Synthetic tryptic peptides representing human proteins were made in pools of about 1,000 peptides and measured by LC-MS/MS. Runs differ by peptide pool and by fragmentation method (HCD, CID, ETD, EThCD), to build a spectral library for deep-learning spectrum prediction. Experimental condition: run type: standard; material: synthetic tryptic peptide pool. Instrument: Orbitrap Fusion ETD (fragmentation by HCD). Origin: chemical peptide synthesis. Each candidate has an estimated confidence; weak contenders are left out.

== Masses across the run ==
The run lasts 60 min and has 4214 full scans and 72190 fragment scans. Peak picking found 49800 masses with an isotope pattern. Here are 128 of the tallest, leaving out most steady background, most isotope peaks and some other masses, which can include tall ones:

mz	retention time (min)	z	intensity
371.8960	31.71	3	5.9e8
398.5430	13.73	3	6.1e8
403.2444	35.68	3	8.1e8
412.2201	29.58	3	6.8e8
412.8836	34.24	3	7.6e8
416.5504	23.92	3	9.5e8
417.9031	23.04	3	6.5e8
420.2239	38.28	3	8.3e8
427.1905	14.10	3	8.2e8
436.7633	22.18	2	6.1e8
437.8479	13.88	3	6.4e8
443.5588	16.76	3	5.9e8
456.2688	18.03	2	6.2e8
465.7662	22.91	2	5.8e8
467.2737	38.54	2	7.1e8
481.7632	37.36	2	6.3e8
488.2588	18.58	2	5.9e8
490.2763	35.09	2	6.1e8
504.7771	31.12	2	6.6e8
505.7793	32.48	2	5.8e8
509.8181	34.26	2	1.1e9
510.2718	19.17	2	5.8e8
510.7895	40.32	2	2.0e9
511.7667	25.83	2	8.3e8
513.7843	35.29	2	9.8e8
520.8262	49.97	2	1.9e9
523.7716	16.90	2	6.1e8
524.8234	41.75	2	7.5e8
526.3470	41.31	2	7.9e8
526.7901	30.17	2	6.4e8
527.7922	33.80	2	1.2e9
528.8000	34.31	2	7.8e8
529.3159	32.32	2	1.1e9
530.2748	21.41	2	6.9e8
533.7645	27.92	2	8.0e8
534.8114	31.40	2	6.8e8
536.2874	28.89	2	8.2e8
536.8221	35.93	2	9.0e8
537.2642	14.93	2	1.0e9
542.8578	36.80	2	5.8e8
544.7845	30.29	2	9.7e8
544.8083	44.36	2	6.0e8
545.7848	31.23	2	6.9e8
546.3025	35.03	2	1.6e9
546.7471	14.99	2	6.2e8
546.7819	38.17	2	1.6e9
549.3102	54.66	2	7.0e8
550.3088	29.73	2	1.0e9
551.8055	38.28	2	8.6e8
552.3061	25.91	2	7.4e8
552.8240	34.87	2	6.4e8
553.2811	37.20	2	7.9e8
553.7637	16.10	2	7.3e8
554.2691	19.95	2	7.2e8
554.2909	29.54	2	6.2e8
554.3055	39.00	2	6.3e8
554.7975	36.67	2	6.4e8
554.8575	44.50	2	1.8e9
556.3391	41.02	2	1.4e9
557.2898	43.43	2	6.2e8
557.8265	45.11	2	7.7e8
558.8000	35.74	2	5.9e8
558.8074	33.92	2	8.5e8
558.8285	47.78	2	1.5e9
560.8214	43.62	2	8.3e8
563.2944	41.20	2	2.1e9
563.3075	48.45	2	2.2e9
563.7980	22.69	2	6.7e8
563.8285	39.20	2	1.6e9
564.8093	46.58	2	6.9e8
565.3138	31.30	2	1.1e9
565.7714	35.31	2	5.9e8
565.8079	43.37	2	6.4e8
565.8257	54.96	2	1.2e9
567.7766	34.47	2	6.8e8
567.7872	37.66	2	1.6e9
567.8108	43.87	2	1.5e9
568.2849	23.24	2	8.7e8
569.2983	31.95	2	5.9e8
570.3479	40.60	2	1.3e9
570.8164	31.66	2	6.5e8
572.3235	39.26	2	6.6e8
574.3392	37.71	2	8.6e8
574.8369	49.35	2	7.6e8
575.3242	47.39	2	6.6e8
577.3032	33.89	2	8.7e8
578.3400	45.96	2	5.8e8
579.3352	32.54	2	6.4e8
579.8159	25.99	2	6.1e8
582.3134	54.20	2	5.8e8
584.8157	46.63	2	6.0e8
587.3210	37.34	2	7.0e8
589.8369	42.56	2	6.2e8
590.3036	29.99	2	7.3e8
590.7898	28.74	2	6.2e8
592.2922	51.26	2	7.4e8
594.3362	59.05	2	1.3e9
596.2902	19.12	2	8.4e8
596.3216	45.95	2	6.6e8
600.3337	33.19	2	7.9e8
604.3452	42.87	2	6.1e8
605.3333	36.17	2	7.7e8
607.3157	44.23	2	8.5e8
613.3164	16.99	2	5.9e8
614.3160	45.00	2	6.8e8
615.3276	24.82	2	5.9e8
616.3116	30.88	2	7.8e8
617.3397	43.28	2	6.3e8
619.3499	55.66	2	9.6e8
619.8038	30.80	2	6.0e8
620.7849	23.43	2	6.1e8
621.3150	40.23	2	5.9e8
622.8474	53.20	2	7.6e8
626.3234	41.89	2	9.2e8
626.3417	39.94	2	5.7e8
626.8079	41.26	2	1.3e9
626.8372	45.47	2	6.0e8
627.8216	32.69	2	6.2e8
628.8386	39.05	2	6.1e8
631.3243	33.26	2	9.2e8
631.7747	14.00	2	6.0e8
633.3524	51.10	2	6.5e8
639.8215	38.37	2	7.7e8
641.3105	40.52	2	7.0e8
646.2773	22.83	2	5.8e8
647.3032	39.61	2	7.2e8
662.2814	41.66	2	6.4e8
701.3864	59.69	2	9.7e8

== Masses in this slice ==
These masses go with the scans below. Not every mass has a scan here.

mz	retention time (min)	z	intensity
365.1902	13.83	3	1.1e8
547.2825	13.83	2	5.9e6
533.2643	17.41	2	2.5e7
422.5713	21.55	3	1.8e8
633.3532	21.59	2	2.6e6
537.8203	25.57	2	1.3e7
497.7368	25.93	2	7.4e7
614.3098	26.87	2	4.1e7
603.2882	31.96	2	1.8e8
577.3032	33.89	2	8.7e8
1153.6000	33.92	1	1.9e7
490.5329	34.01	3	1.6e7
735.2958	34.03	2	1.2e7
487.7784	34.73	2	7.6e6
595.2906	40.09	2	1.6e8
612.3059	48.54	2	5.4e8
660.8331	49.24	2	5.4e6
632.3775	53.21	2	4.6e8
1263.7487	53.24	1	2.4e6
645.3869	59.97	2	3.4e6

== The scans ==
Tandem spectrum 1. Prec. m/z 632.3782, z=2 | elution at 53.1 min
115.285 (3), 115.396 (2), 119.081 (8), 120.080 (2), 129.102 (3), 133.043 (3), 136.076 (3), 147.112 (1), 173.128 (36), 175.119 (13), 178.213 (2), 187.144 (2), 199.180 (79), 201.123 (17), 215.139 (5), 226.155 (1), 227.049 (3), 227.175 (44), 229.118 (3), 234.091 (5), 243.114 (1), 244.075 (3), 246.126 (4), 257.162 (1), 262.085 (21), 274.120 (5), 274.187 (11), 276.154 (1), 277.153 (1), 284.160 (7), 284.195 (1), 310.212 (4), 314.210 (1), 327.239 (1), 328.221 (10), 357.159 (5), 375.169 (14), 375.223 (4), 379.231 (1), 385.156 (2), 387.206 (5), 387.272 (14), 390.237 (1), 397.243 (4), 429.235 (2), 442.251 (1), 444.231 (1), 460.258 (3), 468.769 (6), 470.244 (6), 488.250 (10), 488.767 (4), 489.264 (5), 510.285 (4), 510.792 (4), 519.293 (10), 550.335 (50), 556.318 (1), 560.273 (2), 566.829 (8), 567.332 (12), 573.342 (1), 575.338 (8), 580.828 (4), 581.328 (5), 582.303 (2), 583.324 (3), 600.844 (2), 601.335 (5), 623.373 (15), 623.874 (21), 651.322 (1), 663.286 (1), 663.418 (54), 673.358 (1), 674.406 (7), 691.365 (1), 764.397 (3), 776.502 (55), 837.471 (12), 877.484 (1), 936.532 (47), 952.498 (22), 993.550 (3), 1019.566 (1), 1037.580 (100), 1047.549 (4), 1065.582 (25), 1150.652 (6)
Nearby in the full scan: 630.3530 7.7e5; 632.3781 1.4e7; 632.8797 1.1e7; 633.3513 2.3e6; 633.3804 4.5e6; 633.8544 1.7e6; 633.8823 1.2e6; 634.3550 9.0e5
Proposed sequence: LLTC(+57.02)LLYIVR - 0.99
Fragment assignments: y1 (175.119), y2 (274.187), y3 (387.272), y4 (550.335), y5 (663.418), y6 (776.502), y7 (936.532), y7^2 (468.769), y8 (1037.580), y8^2 (519.293), b2 (227.175), b3 (328.221), b4 (488.250), b5 (601.335), b7 (877.484), y2-NH3 (257.162), y7-NH3^2 (460.258), y8-H2O (1019.566), y8-H2O^2 (510.285), y9-H2O^2 (566.829), b3-H2O (310.212), b4-H2O (470.244), b5-H2O (583.324), a2 (199.180), a5 (573.342), p-H2O^2 (623.373), internal LT-CO (187.144), internal LT (215.139), internal TC(+57.02)-CO (234.091), internal TC(+57.02)-H2O (244.075), internal C(+57.02)L-CO (246.126), internal TC(+57.02) (262.085), internal C(+57.02)L (274.120), internal LY (277.153), internal LTC(+57.02)-H2O (357.159), internal LTC(+57.02) (375.169), internal C(+57.02)LL (387.206), internal LLY (390.237), imm C(cam) (133.043), imm Y (136.076), y8-H2O^2 M+1 (510.792), p-H2O^2 M+1 (623.874)

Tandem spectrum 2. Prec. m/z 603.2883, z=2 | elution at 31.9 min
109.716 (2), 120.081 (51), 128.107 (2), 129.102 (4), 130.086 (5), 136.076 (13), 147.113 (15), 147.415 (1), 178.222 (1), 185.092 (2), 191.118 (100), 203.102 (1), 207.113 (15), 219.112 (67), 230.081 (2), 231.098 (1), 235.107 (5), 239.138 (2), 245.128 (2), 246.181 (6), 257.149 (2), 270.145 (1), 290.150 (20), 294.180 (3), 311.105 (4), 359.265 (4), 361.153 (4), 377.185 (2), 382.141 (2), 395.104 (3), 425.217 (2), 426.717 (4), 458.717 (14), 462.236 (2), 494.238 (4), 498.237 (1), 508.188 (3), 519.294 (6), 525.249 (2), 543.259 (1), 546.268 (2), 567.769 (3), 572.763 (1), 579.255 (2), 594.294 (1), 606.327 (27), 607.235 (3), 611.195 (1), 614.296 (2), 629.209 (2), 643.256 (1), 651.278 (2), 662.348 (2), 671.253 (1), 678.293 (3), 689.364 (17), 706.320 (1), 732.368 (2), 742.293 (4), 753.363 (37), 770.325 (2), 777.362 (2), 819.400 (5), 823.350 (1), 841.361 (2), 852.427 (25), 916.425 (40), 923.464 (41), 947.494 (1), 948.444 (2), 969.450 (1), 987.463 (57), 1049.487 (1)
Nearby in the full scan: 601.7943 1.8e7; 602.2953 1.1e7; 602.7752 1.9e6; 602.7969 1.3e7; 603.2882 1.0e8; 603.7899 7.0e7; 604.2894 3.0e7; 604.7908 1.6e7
Proposed sequence: AFAYM(+15.99)SC(+57.02)LVK - 0.99
Fragment assignments: y1 (147.113), y2 (246.181), y3 (359.265), y4 (519.294), y5 (606.327), y6 (753.363), y6^2 (377.185), y7 (916.425), y7^2 (458.717), y8 (987.463), y8^2 (494.238), y9^2 (567.769), b2 (219.112), b3 (290.150), y1-H2O (129.102), y1-NH3 (130.086), y6-CH4SO (689.364), y7-CH4SO (852.427), y7-CH4SO^2 (426.717), y8-CH4SO (923.464), y8-H2O (969.450), y8-CH4SO^2 (462.236), a2 (191.118), internal AY-CO (207.113), internal AY (235.107), internal YM(+15.99) (311.105), internal SC(+57.02)L (361.153), internal AYM(+15.99) (382.141), internal M(+15.99)SC(+57.02) (395.104), internal M(+15.99)SC(+57.02)L (508.188), imm F (120.081), imm Y (136.076)

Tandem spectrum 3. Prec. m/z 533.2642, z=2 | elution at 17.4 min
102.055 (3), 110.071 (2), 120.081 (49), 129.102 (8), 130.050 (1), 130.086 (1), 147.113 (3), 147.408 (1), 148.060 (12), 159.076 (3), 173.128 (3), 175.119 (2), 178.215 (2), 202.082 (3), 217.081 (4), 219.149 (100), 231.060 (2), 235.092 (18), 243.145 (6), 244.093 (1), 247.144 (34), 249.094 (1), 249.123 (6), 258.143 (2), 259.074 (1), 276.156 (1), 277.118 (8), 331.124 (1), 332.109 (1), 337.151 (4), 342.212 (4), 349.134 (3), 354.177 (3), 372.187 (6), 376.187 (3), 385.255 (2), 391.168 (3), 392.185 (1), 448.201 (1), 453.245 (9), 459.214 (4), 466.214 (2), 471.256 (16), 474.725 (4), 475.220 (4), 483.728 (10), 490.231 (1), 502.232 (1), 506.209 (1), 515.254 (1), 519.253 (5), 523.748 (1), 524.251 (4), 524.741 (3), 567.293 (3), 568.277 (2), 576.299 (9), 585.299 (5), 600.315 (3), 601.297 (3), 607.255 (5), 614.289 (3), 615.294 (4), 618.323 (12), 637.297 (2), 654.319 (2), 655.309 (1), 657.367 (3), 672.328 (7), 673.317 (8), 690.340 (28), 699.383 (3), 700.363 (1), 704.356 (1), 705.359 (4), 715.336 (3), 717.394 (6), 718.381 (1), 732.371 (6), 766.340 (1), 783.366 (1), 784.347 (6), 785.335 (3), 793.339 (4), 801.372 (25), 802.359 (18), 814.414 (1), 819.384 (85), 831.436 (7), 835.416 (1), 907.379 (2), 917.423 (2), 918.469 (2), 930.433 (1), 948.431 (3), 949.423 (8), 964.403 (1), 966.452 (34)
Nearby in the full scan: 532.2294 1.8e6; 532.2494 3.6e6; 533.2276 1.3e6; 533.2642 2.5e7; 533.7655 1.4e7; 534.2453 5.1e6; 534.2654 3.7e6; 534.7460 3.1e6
Proposed sequence: VFENKVNSE - 0.99
Fragment assignments: y1 (148.060), y2 (235.092), y3 (349.134), y4 (448.201), y5 (576.299), y6 (690.340), y7 (819.384), y8 (966.452), y8^2 (483.728), b2 (247.144), b3 (376.187), b4 (490.231), b5 (618.323), b6 (717.394), b7 (831.436), b8 (918.469), y1-H2O (130.050), y2-H2O (217.081), y3-H2O (331.124), y3-NH3 (332.109), y6-H2O (672.328), y6-NH3 (673.317), y7-H2O (801.372), y7-NH3 (802.359), y8-NH3 (949.423), y8-H2O^2 (474.725), y8-NH3^2 (475.220), b5-H2O (600.315), b5-NH3 (601.297), b6-H2O (699.383), b6-NH3 (700.363), b7-NH3 (814.414), a2 (219.149), internal NS (202.082), internal NK (243.145), internal EN (244.093), internal FE-CO (249.123), internal FE (277.118), internal NKV (342.212), internal ENK-H2O (354.177), internal ENK (372.187), internal ENKV (471.256), internal FENK (519.253), imm E (102.055), imm F (120.081)

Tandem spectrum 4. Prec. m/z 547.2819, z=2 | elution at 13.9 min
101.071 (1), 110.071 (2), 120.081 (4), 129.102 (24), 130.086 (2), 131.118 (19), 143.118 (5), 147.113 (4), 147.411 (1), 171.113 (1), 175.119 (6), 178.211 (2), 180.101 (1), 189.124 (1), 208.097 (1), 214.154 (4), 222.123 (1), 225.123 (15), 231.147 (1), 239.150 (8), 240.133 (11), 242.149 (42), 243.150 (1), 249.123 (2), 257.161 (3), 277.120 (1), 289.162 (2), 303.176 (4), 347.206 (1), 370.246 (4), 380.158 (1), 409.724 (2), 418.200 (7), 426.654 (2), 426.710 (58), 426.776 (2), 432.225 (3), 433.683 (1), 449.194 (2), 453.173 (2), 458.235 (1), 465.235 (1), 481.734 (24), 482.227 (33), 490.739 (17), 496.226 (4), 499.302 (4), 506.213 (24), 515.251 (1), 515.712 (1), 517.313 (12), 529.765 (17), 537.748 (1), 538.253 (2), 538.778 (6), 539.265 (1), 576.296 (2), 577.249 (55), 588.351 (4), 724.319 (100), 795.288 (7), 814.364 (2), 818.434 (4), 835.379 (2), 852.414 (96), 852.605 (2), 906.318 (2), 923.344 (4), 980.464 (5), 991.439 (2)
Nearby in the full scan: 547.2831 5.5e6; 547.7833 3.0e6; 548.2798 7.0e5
Proposed sequence: IQKFAGC(+57.02)GGR - 0.99
Fragment assignments: y1 (175.119), y3 (289.162), y4 (449.194), y5 (506.213), y6 (577.249), y7 (724.319), y8 (852.414), y8^2 (426.710), y9 (980.464), y9^2 (490.739), b2 (242.149), b3 (370.246), b4 (517.313), b5 (588.351), y8-NH3 (835.379), y8-NH3^2 (418.200), y9-NH3^2 (482.227), b2-NH3 (225.123), b4-H2O (499.302), a2 (214.154), internal QK (257.161), internal KFA (347.206), imm Q (101.071), imm F (120.081), b2 M+1 (243.150)

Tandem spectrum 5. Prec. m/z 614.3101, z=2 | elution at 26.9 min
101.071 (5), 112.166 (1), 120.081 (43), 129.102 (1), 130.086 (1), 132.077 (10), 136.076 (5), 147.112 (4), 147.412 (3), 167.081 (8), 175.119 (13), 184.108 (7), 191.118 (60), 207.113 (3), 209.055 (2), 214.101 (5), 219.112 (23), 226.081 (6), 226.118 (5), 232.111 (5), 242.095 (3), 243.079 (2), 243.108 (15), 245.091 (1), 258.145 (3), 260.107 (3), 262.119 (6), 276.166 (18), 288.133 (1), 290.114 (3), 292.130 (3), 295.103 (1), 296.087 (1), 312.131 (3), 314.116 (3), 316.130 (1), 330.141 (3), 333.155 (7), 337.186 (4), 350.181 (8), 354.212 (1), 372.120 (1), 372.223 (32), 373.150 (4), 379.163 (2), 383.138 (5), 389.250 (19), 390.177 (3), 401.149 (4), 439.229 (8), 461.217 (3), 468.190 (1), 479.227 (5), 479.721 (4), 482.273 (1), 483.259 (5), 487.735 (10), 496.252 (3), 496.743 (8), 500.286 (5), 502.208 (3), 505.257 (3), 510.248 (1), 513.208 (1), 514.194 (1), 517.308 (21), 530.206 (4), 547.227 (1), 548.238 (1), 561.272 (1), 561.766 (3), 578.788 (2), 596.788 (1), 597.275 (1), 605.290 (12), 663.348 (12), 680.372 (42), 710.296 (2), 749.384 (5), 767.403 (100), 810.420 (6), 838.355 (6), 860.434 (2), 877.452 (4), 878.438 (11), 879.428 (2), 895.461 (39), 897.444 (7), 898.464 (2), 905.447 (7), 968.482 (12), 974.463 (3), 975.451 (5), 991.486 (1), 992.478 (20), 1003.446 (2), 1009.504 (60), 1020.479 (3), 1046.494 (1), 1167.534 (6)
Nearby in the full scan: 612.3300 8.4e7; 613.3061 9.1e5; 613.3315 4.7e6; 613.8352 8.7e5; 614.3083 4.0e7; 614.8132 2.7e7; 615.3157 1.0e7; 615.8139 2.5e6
Proposed sequence: AFNQSYQLTR - 0.99
Fragment assignments: y1 (175.119), y2 (276.166), y3 (389.250), y4 (517.308), y5 (680.372), y6 (767.403), y7 (895.461), y8 (1009.504), y8^2 (505.257), y9^2 (578.788), b2 (219.112), b3 (333.155), b4 (461.217), y3-NH3 (372.223), y4-NH3 (500.286), y5-NH3 (663.348), y7-H2O (877.452), y7-NH3 (878.438), y7-H2O^2 (439.229), y8-H2O (991.486), y8-NH3 (992.478), y8-H2O^2 (496.252), y8-NH3^2 (496.743), b3-NH3 (316.130), a2 (191.118), internal NQ (243.108), internal FN (262.119), internal YQ (292.130), internal NQS-H2O (312.131), internal NQS (330.141), internal QSY (379.163), internal FNQ (390.177), imm Q (101.071), imm F (120.081), imm Y (136.076), y7-NH3 M+1 (879.428)

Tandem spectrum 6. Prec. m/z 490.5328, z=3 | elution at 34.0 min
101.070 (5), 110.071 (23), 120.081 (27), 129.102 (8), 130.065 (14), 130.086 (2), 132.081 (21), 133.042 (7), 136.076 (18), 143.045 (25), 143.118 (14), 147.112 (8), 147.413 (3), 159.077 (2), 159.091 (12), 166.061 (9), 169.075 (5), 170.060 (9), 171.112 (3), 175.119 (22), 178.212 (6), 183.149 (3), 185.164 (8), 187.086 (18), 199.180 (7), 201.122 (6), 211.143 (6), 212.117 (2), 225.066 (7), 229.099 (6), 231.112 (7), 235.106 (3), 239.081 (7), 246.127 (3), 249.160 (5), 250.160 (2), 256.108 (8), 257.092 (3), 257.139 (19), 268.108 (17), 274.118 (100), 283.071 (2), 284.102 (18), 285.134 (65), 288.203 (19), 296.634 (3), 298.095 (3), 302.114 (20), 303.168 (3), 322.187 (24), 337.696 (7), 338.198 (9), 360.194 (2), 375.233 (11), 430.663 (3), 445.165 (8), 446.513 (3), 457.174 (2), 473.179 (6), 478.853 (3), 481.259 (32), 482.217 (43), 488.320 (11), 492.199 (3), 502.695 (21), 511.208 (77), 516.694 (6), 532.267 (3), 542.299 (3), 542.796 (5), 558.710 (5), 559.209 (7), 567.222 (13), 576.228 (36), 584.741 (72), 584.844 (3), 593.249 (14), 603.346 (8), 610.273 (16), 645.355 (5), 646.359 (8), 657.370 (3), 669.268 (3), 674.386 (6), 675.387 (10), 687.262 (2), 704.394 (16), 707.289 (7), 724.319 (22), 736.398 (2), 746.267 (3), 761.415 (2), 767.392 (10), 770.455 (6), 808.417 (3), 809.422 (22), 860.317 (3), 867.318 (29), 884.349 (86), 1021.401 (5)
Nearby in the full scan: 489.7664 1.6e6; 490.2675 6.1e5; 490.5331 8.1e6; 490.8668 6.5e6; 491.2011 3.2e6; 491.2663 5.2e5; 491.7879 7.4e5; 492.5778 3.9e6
Proposed sequence: DWFHC(+57.02)NQC(+57.02)FR - 0.99
Fragment assignments: y1 (175.119), y2 (322.187), y3 (482.217), y4 (610.273), y5 (724.319), y6 (884.349), y7 (1021.401), y7^2 (511.208), y8^2 (584.741), b2 (302.114), b5 (746.267), b6 (860.317), b6^2 (430.663), y4-NH3 (593.249), y5-NH3 (707.289), y6-NH3 (867.318), y7-NH3^2 (502.695), y8-NH3^2 (576.228), y9-NH3^2 (669.268), b2-H2O (284.102), a2 (274.118), internal FH-CO (257.139), internal FH (285.134), internal HC(+57.02) (298.095), internal FHC(+57.02) (445.165), internal FHC(+57.02)N (559.209), imm Q (101.070), imm H (110.071), imm F (120.081), imm C(cam) (133.042), imm W (159.091)

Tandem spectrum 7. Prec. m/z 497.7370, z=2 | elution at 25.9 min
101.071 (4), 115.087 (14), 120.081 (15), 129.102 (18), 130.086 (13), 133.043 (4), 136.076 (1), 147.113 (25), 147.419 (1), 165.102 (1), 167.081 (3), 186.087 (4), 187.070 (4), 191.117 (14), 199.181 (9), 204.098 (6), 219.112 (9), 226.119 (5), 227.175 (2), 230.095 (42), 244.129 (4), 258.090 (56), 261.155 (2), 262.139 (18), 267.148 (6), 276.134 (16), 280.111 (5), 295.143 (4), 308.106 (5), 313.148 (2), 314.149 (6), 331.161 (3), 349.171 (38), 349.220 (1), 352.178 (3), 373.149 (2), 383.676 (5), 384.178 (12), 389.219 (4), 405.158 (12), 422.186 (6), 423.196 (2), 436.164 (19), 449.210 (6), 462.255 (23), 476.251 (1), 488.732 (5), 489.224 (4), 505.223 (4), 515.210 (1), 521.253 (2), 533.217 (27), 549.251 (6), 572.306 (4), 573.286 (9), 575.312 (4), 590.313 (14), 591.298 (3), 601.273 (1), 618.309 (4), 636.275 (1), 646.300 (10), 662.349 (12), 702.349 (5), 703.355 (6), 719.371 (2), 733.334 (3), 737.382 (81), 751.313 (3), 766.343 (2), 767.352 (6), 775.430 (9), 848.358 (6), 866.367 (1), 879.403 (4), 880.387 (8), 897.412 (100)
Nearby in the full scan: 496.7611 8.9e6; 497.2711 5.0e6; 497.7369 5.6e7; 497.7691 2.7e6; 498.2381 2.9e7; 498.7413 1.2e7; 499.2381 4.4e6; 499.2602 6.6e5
Proposed sequence: PC(+57.02)FQISDK - 0.99
Fragment assignments: y1 (147.113), y2 (262.139), y3 (349.171), y4 (462.255), y5 (590.313), y6 (737.382), y7 (897.412), y7^2 (449.210), b2 (258.090), b3 (405.158), b4 (533.217), b5 (646.300), b6 (733.334), b7 (848.358), y1-H2O (129.102), y1-NH3 (130.086), y2-H2O (244.129), y3-H2O (331.161), y5-H2O (572.306), y5-NH3 (573.286), y6-H2O (719.371), y7-H2O (879.403), y7-NH3 (880.387), b4-H2O (515.210), a2 (230.095), a4 (505.223), a5 (618.309), p-H2O^2 (488.732), p-NH3^2 (489.224), internal FQ (276.134), internal C(+57.02)F-CO (280.111), internal C(+57.02)F (308.106), internal FQI (389.219), internal C(+57.02)FQ (436.164), internal FQIS (476.251), internal C(+57.02)FQI (549.251), imm Q (101.071), imm F (120.081), imm C(cam) (133.043)

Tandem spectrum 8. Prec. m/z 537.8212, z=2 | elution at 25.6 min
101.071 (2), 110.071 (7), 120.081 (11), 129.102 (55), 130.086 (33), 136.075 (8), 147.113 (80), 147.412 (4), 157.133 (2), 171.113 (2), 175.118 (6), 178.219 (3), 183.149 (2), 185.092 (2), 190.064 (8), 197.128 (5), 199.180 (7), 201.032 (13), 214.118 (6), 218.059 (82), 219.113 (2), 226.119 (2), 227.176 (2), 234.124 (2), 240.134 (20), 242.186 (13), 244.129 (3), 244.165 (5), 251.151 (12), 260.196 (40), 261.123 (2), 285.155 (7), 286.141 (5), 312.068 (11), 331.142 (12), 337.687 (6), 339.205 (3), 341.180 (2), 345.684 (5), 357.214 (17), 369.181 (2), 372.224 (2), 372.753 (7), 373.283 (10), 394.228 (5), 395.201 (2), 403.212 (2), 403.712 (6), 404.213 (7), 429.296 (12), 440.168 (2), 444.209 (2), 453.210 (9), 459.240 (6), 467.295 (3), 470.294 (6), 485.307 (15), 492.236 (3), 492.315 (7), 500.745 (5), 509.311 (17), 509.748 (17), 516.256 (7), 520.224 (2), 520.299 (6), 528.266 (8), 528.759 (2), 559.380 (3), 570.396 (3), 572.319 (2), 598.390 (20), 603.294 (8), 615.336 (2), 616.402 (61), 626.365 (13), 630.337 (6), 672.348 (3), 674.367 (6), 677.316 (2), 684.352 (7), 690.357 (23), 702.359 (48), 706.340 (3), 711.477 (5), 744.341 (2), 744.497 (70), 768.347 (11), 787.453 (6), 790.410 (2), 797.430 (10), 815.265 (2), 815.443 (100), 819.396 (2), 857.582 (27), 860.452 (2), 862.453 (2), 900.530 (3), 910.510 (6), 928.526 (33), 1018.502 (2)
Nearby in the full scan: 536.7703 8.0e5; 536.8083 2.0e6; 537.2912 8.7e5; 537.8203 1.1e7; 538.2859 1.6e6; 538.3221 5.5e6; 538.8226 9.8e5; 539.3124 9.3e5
Proposed sequence: GC(+57.02)IKGSVLIK - 0.99
Fragment assignments: y1 (147.113), y2 (260.196), y3 (373.283), y5 (559.380), y6 (616.402), y7 (744.497), y7^2 (372.753), y8 (857.582), y8^2 (429.296), y9^2 (509.311), b2 (218.059), b3 (331.142), b4 (459.240), b5 (516.256), b6 (603.294), b7 (702.359), b8 (815.443), b9 (928.526), y1-H2O (129.102), y1-NH3 (130.086), y2-H2O (242.186), y6-H2O (598.390), b7-H2O (684.352), b8-H2O (797.430), b9-H2O (910.510), a2 (190.064), a7 (674.367), a8 (787.453), a9 (900.530), internal LI-CO (199.180), internal GSV-H2O (226.119), internal LI (227.176), internal GSV (244.129), internal GSVL (357.214), internal KGSV (372.224)

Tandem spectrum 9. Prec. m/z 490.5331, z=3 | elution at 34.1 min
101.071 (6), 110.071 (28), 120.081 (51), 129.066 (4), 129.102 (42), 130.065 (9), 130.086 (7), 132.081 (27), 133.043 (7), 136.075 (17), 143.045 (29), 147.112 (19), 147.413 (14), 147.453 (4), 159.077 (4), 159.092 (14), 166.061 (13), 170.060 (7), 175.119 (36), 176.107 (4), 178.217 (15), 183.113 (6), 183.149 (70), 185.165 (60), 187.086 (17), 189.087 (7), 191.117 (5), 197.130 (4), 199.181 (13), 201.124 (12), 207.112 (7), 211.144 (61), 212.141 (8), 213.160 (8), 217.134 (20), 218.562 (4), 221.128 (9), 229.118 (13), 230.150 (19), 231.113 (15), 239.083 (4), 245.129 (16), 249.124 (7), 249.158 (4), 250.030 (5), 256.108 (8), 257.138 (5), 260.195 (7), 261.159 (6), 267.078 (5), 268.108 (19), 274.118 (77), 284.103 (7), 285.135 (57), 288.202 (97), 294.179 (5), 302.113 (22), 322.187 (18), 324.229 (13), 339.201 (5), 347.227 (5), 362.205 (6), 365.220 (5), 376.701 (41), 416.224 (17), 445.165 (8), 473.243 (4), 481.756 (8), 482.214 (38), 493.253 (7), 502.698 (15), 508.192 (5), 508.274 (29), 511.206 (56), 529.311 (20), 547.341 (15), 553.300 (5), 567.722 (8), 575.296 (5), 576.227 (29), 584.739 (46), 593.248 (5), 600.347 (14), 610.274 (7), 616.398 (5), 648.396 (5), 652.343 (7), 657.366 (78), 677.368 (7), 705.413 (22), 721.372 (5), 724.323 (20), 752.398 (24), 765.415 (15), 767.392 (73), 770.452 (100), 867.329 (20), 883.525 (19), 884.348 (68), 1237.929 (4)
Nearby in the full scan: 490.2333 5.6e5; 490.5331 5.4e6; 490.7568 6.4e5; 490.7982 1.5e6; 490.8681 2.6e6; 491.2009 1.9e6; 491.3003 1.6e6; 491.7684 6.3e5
The same precursor as scan 6 and at about the same time. Recurring here: that scan's y1, y2, y3, y4, y5, y6, y7^2 and y8^2.
Proposed sequence: DWFHC(+57.02)NQC(+57.02)FR - 0.99
Fragment assignments: y1 (175.119), y2 (322.187), y3 (482.214), y4 (610.274), y5 (724.323), y6 (884.348), y7^2 (511.206), y8^2 (584.739), b2 (302.113), y4-NH3 (593.248), y6-NH3 (867.329), y7-NH3^2 (502.698), y8-NH3^2 (576.227), b2-H2O (284.103), a2 (274.118), internal FHC(+57.02) (445.165), imm Q (101.071), imm H (110.071), imm F (120.081), imm C(cam) (133.043), imm W (159.092)

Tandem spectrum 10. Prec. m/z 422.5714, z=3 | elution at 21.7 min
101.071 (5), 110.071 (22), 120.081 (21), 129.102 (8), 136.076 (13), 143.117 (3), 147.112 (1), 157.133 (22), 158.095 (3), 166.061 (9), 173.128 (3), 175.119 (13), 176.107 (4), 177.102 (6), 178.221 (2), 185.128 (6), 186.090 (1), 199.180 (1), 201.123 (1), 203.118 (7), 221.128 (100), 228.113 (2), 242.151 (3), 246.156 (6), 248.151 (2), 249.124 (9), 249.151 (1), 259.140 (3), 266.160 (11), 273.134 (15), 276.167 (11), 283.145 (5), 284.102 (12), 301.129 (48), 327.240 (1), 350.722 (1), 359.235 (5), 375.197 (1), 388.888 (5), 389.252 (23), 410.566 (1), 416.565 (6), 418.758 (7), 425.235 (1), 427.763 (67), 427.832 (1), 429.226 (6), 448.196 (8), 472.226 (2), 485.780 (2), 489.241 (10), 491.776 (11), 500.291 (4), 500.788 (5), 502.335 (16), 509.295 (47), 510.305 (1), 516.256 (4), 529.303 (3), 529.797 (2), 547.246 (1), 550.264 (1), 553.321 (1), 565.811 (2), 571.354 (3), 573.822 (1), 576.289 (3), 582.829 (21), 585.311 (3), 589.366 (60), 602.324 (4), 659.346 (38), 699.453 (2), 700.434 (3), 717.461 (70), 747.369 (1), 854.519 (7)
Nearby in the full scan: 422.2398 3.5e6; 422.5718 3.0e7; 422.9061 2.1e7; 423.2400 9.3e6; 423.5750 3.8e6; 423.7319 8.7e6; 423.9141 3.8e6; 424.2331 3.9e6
Proposed sequence: TFYHKSLLTR - 0.99
Fragment assignments: y1 (175.119), y2 (276.167), y3 (389.252), y4 (502.335), y5 (589.366), y6 (717.461), y6^2 (359.235), y7 (854.519), y7^2 (427.763), y8^2 (509.295), y9^2 (582.829), y9^3 (388.888), b2 (249.124), y1-NH3 (158.095), y2-NH3 (259.140), y5-H2O (571.354), y6-H2O (699.453), y6-NH3 (700.434), y6-NH3^2 (350.722), y7-H2O^2 (418.758), y8-H2O^2 (500.291), y8-NH3^2 (500.788), y9-H2O^2 (573.822), a2 (221.128), p-H2O^3 (416.565), internal SL-CO (173.128), internal SL (201.123), internal HK (266.160), internal YH-CO (273.134), internal YH (301.129), internal YHK (429.226), internal FYH (448.196), internal YHKS (516.256), internal FYHK (576.289), imm H (110.071), imm F (120.081), imm Y (136.076)

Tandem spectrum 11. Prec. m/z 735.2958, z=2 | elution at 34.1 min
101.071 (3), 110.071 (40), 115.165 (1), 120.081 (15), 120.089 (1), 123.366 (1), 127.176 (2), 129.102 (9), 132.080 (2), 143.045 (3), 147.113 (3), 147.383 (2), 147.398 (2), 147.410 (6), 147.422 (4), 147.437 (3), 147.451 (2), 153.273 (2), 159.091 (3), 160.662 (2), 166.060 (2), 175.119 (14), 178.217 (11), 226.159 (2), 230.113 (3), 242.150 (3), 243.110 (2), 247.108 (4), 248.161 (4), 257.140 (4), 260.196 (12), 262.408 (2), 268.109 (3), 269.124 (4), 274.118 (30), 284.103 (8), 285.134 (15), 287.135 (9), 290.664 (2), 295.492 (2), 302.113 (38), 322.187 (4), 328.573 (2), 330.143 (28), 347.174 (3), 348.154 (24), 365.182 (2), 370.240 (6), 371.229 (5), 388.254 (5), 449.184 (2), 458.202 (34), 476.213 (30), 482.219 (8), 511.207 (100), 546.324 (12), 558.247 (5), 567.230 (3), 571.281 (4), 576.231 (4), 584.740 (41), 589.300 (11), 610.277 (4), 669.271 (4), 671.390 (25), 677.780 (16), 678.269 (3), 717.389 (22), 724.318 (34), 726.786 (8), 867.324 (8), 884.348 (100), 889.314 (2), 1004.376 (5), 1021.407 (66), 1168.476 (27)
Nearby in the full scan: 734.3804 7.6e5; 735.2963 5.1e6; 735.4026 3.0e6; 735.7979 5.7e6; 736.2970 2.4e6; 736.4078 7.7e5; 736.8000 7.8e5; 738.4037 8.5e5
Same neutral mass as scan 9, in a different charge state and at about the same time. Recurring here: that scan's y1, y2, y3, y4, y5, y6, y7^2 and y8^2.
Proposed sequence: DWFHC(+57.02)NQC(+57.02)FR - 0.99
Fragment assignments: y1 (175.119), y2 (322.187), y3 (482.219), y4 (610.277), y5 (724.318), y6 (884.348), y7 (1021.407), y7^2 (511.207), y8 (1168.476), y8^2 (584.740), y9^2 (677.780), b2 (302.113), b3 (449.184), y6-NH3 (867.324), y7-NH3 (1004.376), y8-NH3^2 (576.231), y9-NH3^2 (669.271), b2-H2O (284.103), a2 (274.118), p-NH3^2 (726.786), internal NQ (243.110), internal FH-CO (257.140), internal FH (285.134), imm Q (101.071), imm H (110.071), imm F (120.081), imm W (159.091)

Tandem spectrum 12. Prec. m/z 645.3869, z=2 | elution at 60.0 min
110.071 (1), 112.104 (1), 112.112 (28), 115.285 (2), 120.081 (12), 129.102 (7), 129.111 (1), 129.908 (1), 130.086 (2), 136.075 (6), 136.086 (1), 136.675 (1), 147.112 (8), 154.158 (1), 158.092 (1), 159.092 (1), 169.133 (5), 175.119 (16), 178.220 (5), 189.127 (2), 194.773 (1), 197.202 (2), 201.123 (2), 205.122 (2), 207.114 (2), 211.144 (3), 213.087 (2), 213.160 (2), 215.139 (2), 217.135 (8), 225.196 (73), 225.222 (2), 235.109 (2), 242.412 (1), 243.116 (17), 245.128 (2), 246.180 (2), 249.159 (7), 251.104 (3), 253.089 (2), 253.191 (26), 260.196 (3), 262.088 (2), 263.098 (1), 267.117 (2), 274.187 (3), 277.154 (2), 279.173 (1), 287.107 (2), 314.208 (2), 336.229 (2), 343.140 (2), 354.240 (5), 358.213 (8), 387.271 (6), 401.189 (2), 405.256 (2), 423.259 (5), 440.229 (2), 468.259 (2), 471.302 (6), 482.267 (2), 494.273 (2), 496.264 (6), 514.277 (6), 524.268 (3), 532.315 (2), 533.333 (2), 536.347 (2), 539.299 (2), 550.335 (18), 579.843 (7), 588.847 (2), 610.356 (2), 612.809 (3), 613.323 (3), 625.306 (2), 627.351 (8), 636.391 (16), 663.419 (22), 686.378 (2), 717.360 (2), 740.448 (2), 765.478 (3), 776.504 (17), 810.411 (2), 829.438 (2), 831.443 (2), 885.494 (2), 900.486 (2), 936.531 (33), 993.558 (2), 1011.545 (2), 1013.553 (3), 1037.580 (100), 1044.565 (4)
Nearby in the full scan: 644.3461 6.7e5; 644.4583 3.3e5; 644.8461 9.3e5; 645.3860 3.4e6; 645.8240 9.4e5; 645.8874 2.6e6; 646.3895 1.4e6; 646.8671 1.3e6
Compared with scan 1, the neutral mass is about 26.02 Da heavier. Shared peaks include that scan's y1, y2, y3, y4, y5, y6, y7 and y8. Shifted by that mass: scan 1's b2 to 253.191, b3 to 354.240, b5 to 627.351.
Proposed sequence: (+26.02)-LLTC(+57.02)LLYIVR - 0.85
Fragment assignments: y1 (175.119), y2 (274.187), y3 (387.271), y4 (550.335), y5 (663.419), y6 (776.504), y7 (936.531), y8 (1037.580), b2 (253.191), b3 (354.240), b5 (627.351), y1-NH3 (158.092), b3-H2O (336.229), b4-H2O (496.264), b7-H2O (885.494), a1 (112.112), a2 (225.196), internal IV (213.160), internal LT (215.139), internal LY-CO (249.159), internal TC(+57.02) (262.088), internal LY (277.154), imm R (129.111), imm Y (136.075)

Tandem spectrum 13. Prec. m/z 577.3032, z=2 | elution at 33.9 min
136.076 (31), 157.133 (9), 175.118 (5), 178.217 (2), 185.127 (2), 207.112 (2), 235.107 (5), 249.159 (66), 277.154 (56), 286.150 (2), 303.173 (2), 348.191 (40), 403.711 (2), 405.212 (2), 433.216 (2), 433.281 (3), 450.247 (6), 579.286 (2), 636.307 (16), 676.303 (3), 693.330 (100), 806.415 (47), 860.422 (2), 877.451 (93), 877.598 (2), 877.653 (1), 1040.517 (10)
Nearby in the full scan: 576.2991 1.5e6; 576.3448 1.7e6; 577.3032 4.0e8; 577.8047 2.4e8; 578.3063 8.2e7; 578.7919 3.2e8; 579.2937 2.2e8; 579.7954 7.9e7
Proposed sequence: LYAIGGEFQR - 0.99
Fragment assignments: y1 (175.118), y2 (303.173), y3 (450.247), y4 (579.286), y5 (636.307), y6 (693.330), y7 (806.415), y7^2 (403.711), y8 (877.451), y9 (1040.517), b2 (277.154), b3 (348.191), y2-NH3 (286.150), y3-NH3 (433.216), y6-NH3 (676.303), y8-NH3 (860.422), a2 (249.159), internal AI-CO (157.133), internal AI (185.127), internal YA-CO (207.112), internal YA (235.107), internal YAIG (405.212), imm Y (136.076)

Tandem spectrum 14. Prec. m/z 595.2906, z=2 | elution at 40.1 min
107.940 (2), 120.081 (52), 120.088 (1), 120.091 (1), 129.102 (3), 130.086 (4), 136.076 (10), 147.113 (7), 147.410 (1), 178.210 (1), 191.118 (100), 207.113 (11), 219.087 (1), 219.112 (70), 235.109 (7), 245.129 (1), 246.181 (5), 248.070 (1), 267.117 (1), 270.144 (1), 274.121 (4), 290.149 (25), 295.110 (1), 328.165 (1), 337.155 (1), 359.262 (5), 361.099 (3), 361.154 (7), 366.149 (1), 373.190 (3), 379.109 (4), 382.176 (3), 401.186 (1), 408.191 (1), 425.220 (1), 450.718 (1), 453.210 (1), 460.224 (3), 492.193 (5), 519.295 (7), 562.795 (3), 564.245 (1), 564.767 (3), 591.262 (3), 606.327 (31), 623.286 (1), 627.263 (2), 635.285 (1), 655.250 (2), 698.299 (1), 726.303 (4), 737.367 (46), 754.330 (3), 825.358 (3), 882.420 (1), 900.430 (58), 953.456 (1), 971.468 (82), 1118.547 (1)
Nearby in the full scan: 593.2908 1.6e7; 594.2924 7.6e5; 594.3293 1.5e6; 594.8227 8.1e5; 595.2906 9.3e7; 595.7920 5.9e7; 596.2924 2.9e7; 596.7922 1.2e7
Relative to scan 2, this peptide measures about 16.00 Da lighter. Recurring here: scan 2's b2, b3, y1, y2, y3, y4 and y5. Shifted by that mass, divided by the ion's charge: scan 2's y6 to 737.367, y7 to 900.430, y7^2 to 450.718, y8 to 971.468.
Proposed sequence: AFAYMSC(+57.02)LVK - 0.99
Fragment assignments: y1 (147.113), y2 (246.181), y3 (359.262), y4 (519.295), y5 (606.327), y6 (737.367), y7 (900.430), y7^2 (450.718), y8 (971.468), b2 (219.112), b3 (290.149), b4 (453.210), y1-H2O (129.102), y1-NH3 (130.086), y7-H2O (882.420), y8-H2O (953.456), a2 (191.118), a4 (425.220), internal AY-CO (207.113), internal AY (235.109), internal SC(+57.02) (248.070), internal YM-CO (267.117), internal C(+57.02)L (274.121), internal YM (295.110), internal MSC(+57.02)-H2O (361.099), internal SC(+57.02)L (361.154), internal AYM (366.149), internal C(+57.02)LV (373.190), internal MSC(+57.02) (379.109), internal FAY (382.176), internal SC(+57.02)LV (460.224), internal MSC(+57.02)L (492.193), imm F (120.081), imm Y (136.076)

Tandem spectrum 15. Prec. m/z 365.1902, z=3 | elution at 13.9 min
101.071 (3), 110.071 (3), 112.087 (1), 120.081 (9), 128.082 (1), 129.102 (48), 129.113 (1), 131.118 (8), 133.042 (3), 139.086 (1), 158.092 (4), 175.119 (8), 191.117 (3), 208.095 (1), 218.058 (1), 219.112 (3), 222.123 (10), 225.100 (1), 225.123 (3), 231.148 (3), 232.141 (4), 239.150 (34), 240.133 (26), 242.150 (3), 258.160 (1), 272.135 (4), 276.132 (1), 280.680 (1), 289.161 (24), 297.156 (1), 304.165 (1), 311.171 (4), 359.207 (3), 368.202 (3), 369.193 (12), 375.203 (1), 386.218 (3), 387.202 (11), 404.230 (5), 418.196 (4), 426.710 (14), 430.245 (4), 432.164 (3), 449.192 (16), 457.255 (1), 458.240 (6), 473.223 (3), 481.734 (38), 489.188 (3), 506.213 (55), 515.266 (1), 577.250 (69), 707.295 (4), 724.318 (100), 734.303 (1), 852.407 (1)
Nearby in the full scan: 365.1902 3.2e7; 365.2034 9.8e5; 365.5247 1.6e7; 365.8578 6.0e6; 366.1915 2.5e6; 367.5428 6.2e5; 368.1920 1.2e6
Same neutral mass as scan 4, in a different charge state and at about the same time. The peaks in common include that scan's y1, y3, y4, y5, y6, y7, y8 and y8^2.
Proposed sequence: IQKFAGC(+57.02)GGR - 0.99
Fragment assignments: y1 (175.119), y2 (232.141), y3 (289.161), y4 (449.192), y4^2 (225.100), y5 (506.213), y6 (577.250), y7 (724.318), y8 (852.407), y8^2 (426.710), b2 (242.150), y1-NH3 (158.092), y3-NH3 (272.135), y4-NH3 (432.164), y5-NH3 (489.188), y7-NH3 (707.295), y8-NH3^2 (418.196), b2-NH3 (225.123), internal FA-CO (191.117), internal GC(+57.02) (218.058), internal FA (219.112), internal FAG (276.132), internal QKF (404.230), imm Q (101.071), imm R-NH3 (112.087), imm F (120.081), imm R (129.113), imm C(cam) (133.042)

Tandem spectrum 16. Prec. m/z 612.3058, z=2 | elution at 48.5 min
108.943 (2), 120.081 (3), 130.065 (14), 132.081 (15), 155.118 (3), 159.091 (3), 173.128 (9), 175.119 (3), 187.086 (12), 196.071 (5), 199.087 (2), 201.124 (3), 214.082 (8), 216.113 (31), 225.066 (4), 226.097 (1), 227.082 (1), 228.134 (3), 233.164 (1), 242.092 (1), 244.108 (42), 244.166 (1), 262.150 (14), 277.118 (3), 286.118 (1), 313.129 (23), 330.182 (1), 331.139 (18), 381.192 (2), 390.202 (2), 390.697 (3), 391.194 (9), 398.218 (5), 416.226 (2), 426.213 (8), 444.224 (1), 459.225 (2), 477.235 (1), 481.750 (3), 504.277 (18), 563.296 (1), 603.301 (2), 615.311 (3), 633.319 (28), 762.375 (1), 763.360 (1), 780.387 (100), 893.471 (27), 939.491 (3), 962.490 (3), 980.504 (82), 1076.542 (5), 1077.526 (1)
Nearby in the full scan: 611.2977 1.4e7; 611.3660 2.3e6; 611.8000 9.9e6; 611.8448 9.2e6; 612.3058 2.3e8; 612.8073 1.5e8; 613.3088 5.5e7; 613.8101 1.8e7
Proposed sequence: GWSIFELESR - 0.99
Fragment assignments: y1 (175.119), y2 (262.150), y3 (391.194), y4 (504.277), y5 (633.319), y6 (780.387), y6^2 (390.697), y7 (893.471), y8 (980.504), b2 (244.108), b3 (331.139), b4 (444.224), y5-H2O (615.311), y6-H2O (762.375), y6-NH3 (763.360), y8-H2O^2 (481.750), b2-H2O (226.097), b3-H2O (313.129), b4-H2O (426.213), a2 (216.113), a4 (416.226), p-H2O^2 (603.301), internal SI-CO (173.128), internal SI (201.124), internal FE (277.118), internal IFE (390.202), internal SIFE (477.235), imm F (120.081), imm W (159.091)

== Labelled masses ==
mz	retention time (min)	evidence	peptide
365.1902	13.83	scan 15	IQKFAGC(+57.02)GGR
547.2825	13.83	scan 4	IQKFAGC(+57.02)GGR
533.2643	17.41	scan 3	VFENKVNSE
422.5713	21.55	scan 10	TFYHKSLLTR
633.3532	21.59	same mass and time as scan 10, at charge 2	TFYHKSLLTR
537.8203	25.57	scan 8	GC(+57.02)IKGSVLIK
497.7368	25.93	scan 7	PC(+57.02)FQISDK
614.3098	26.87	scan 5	AFNQSYQLTR
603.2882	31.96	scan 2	AFAYM(+15.99)SC(+57.02)LVK
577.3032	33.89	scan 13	LYAIGGEFQR
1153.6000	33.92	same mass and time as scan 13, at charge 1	LYAIGGEFQR
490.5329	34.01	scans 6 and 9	DWFHC(+57.02)NQC(+57.02)FR
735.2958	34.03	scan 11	DWFHC(+57.02)NQC(+57.02)FR
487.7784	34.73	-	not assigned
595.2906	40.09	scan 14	AFAYMSC(+57.02)LVK
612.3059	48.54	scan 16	GWSIFELESR
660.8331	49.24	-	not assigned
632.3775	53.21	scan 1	LLTC(+57.02)LLYIVR
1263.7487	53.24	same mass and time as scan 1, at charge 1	LLTC(+57.02)LLYIVR
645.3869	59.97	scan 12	(+26.02)-LLTC(+57.02)LLYIVR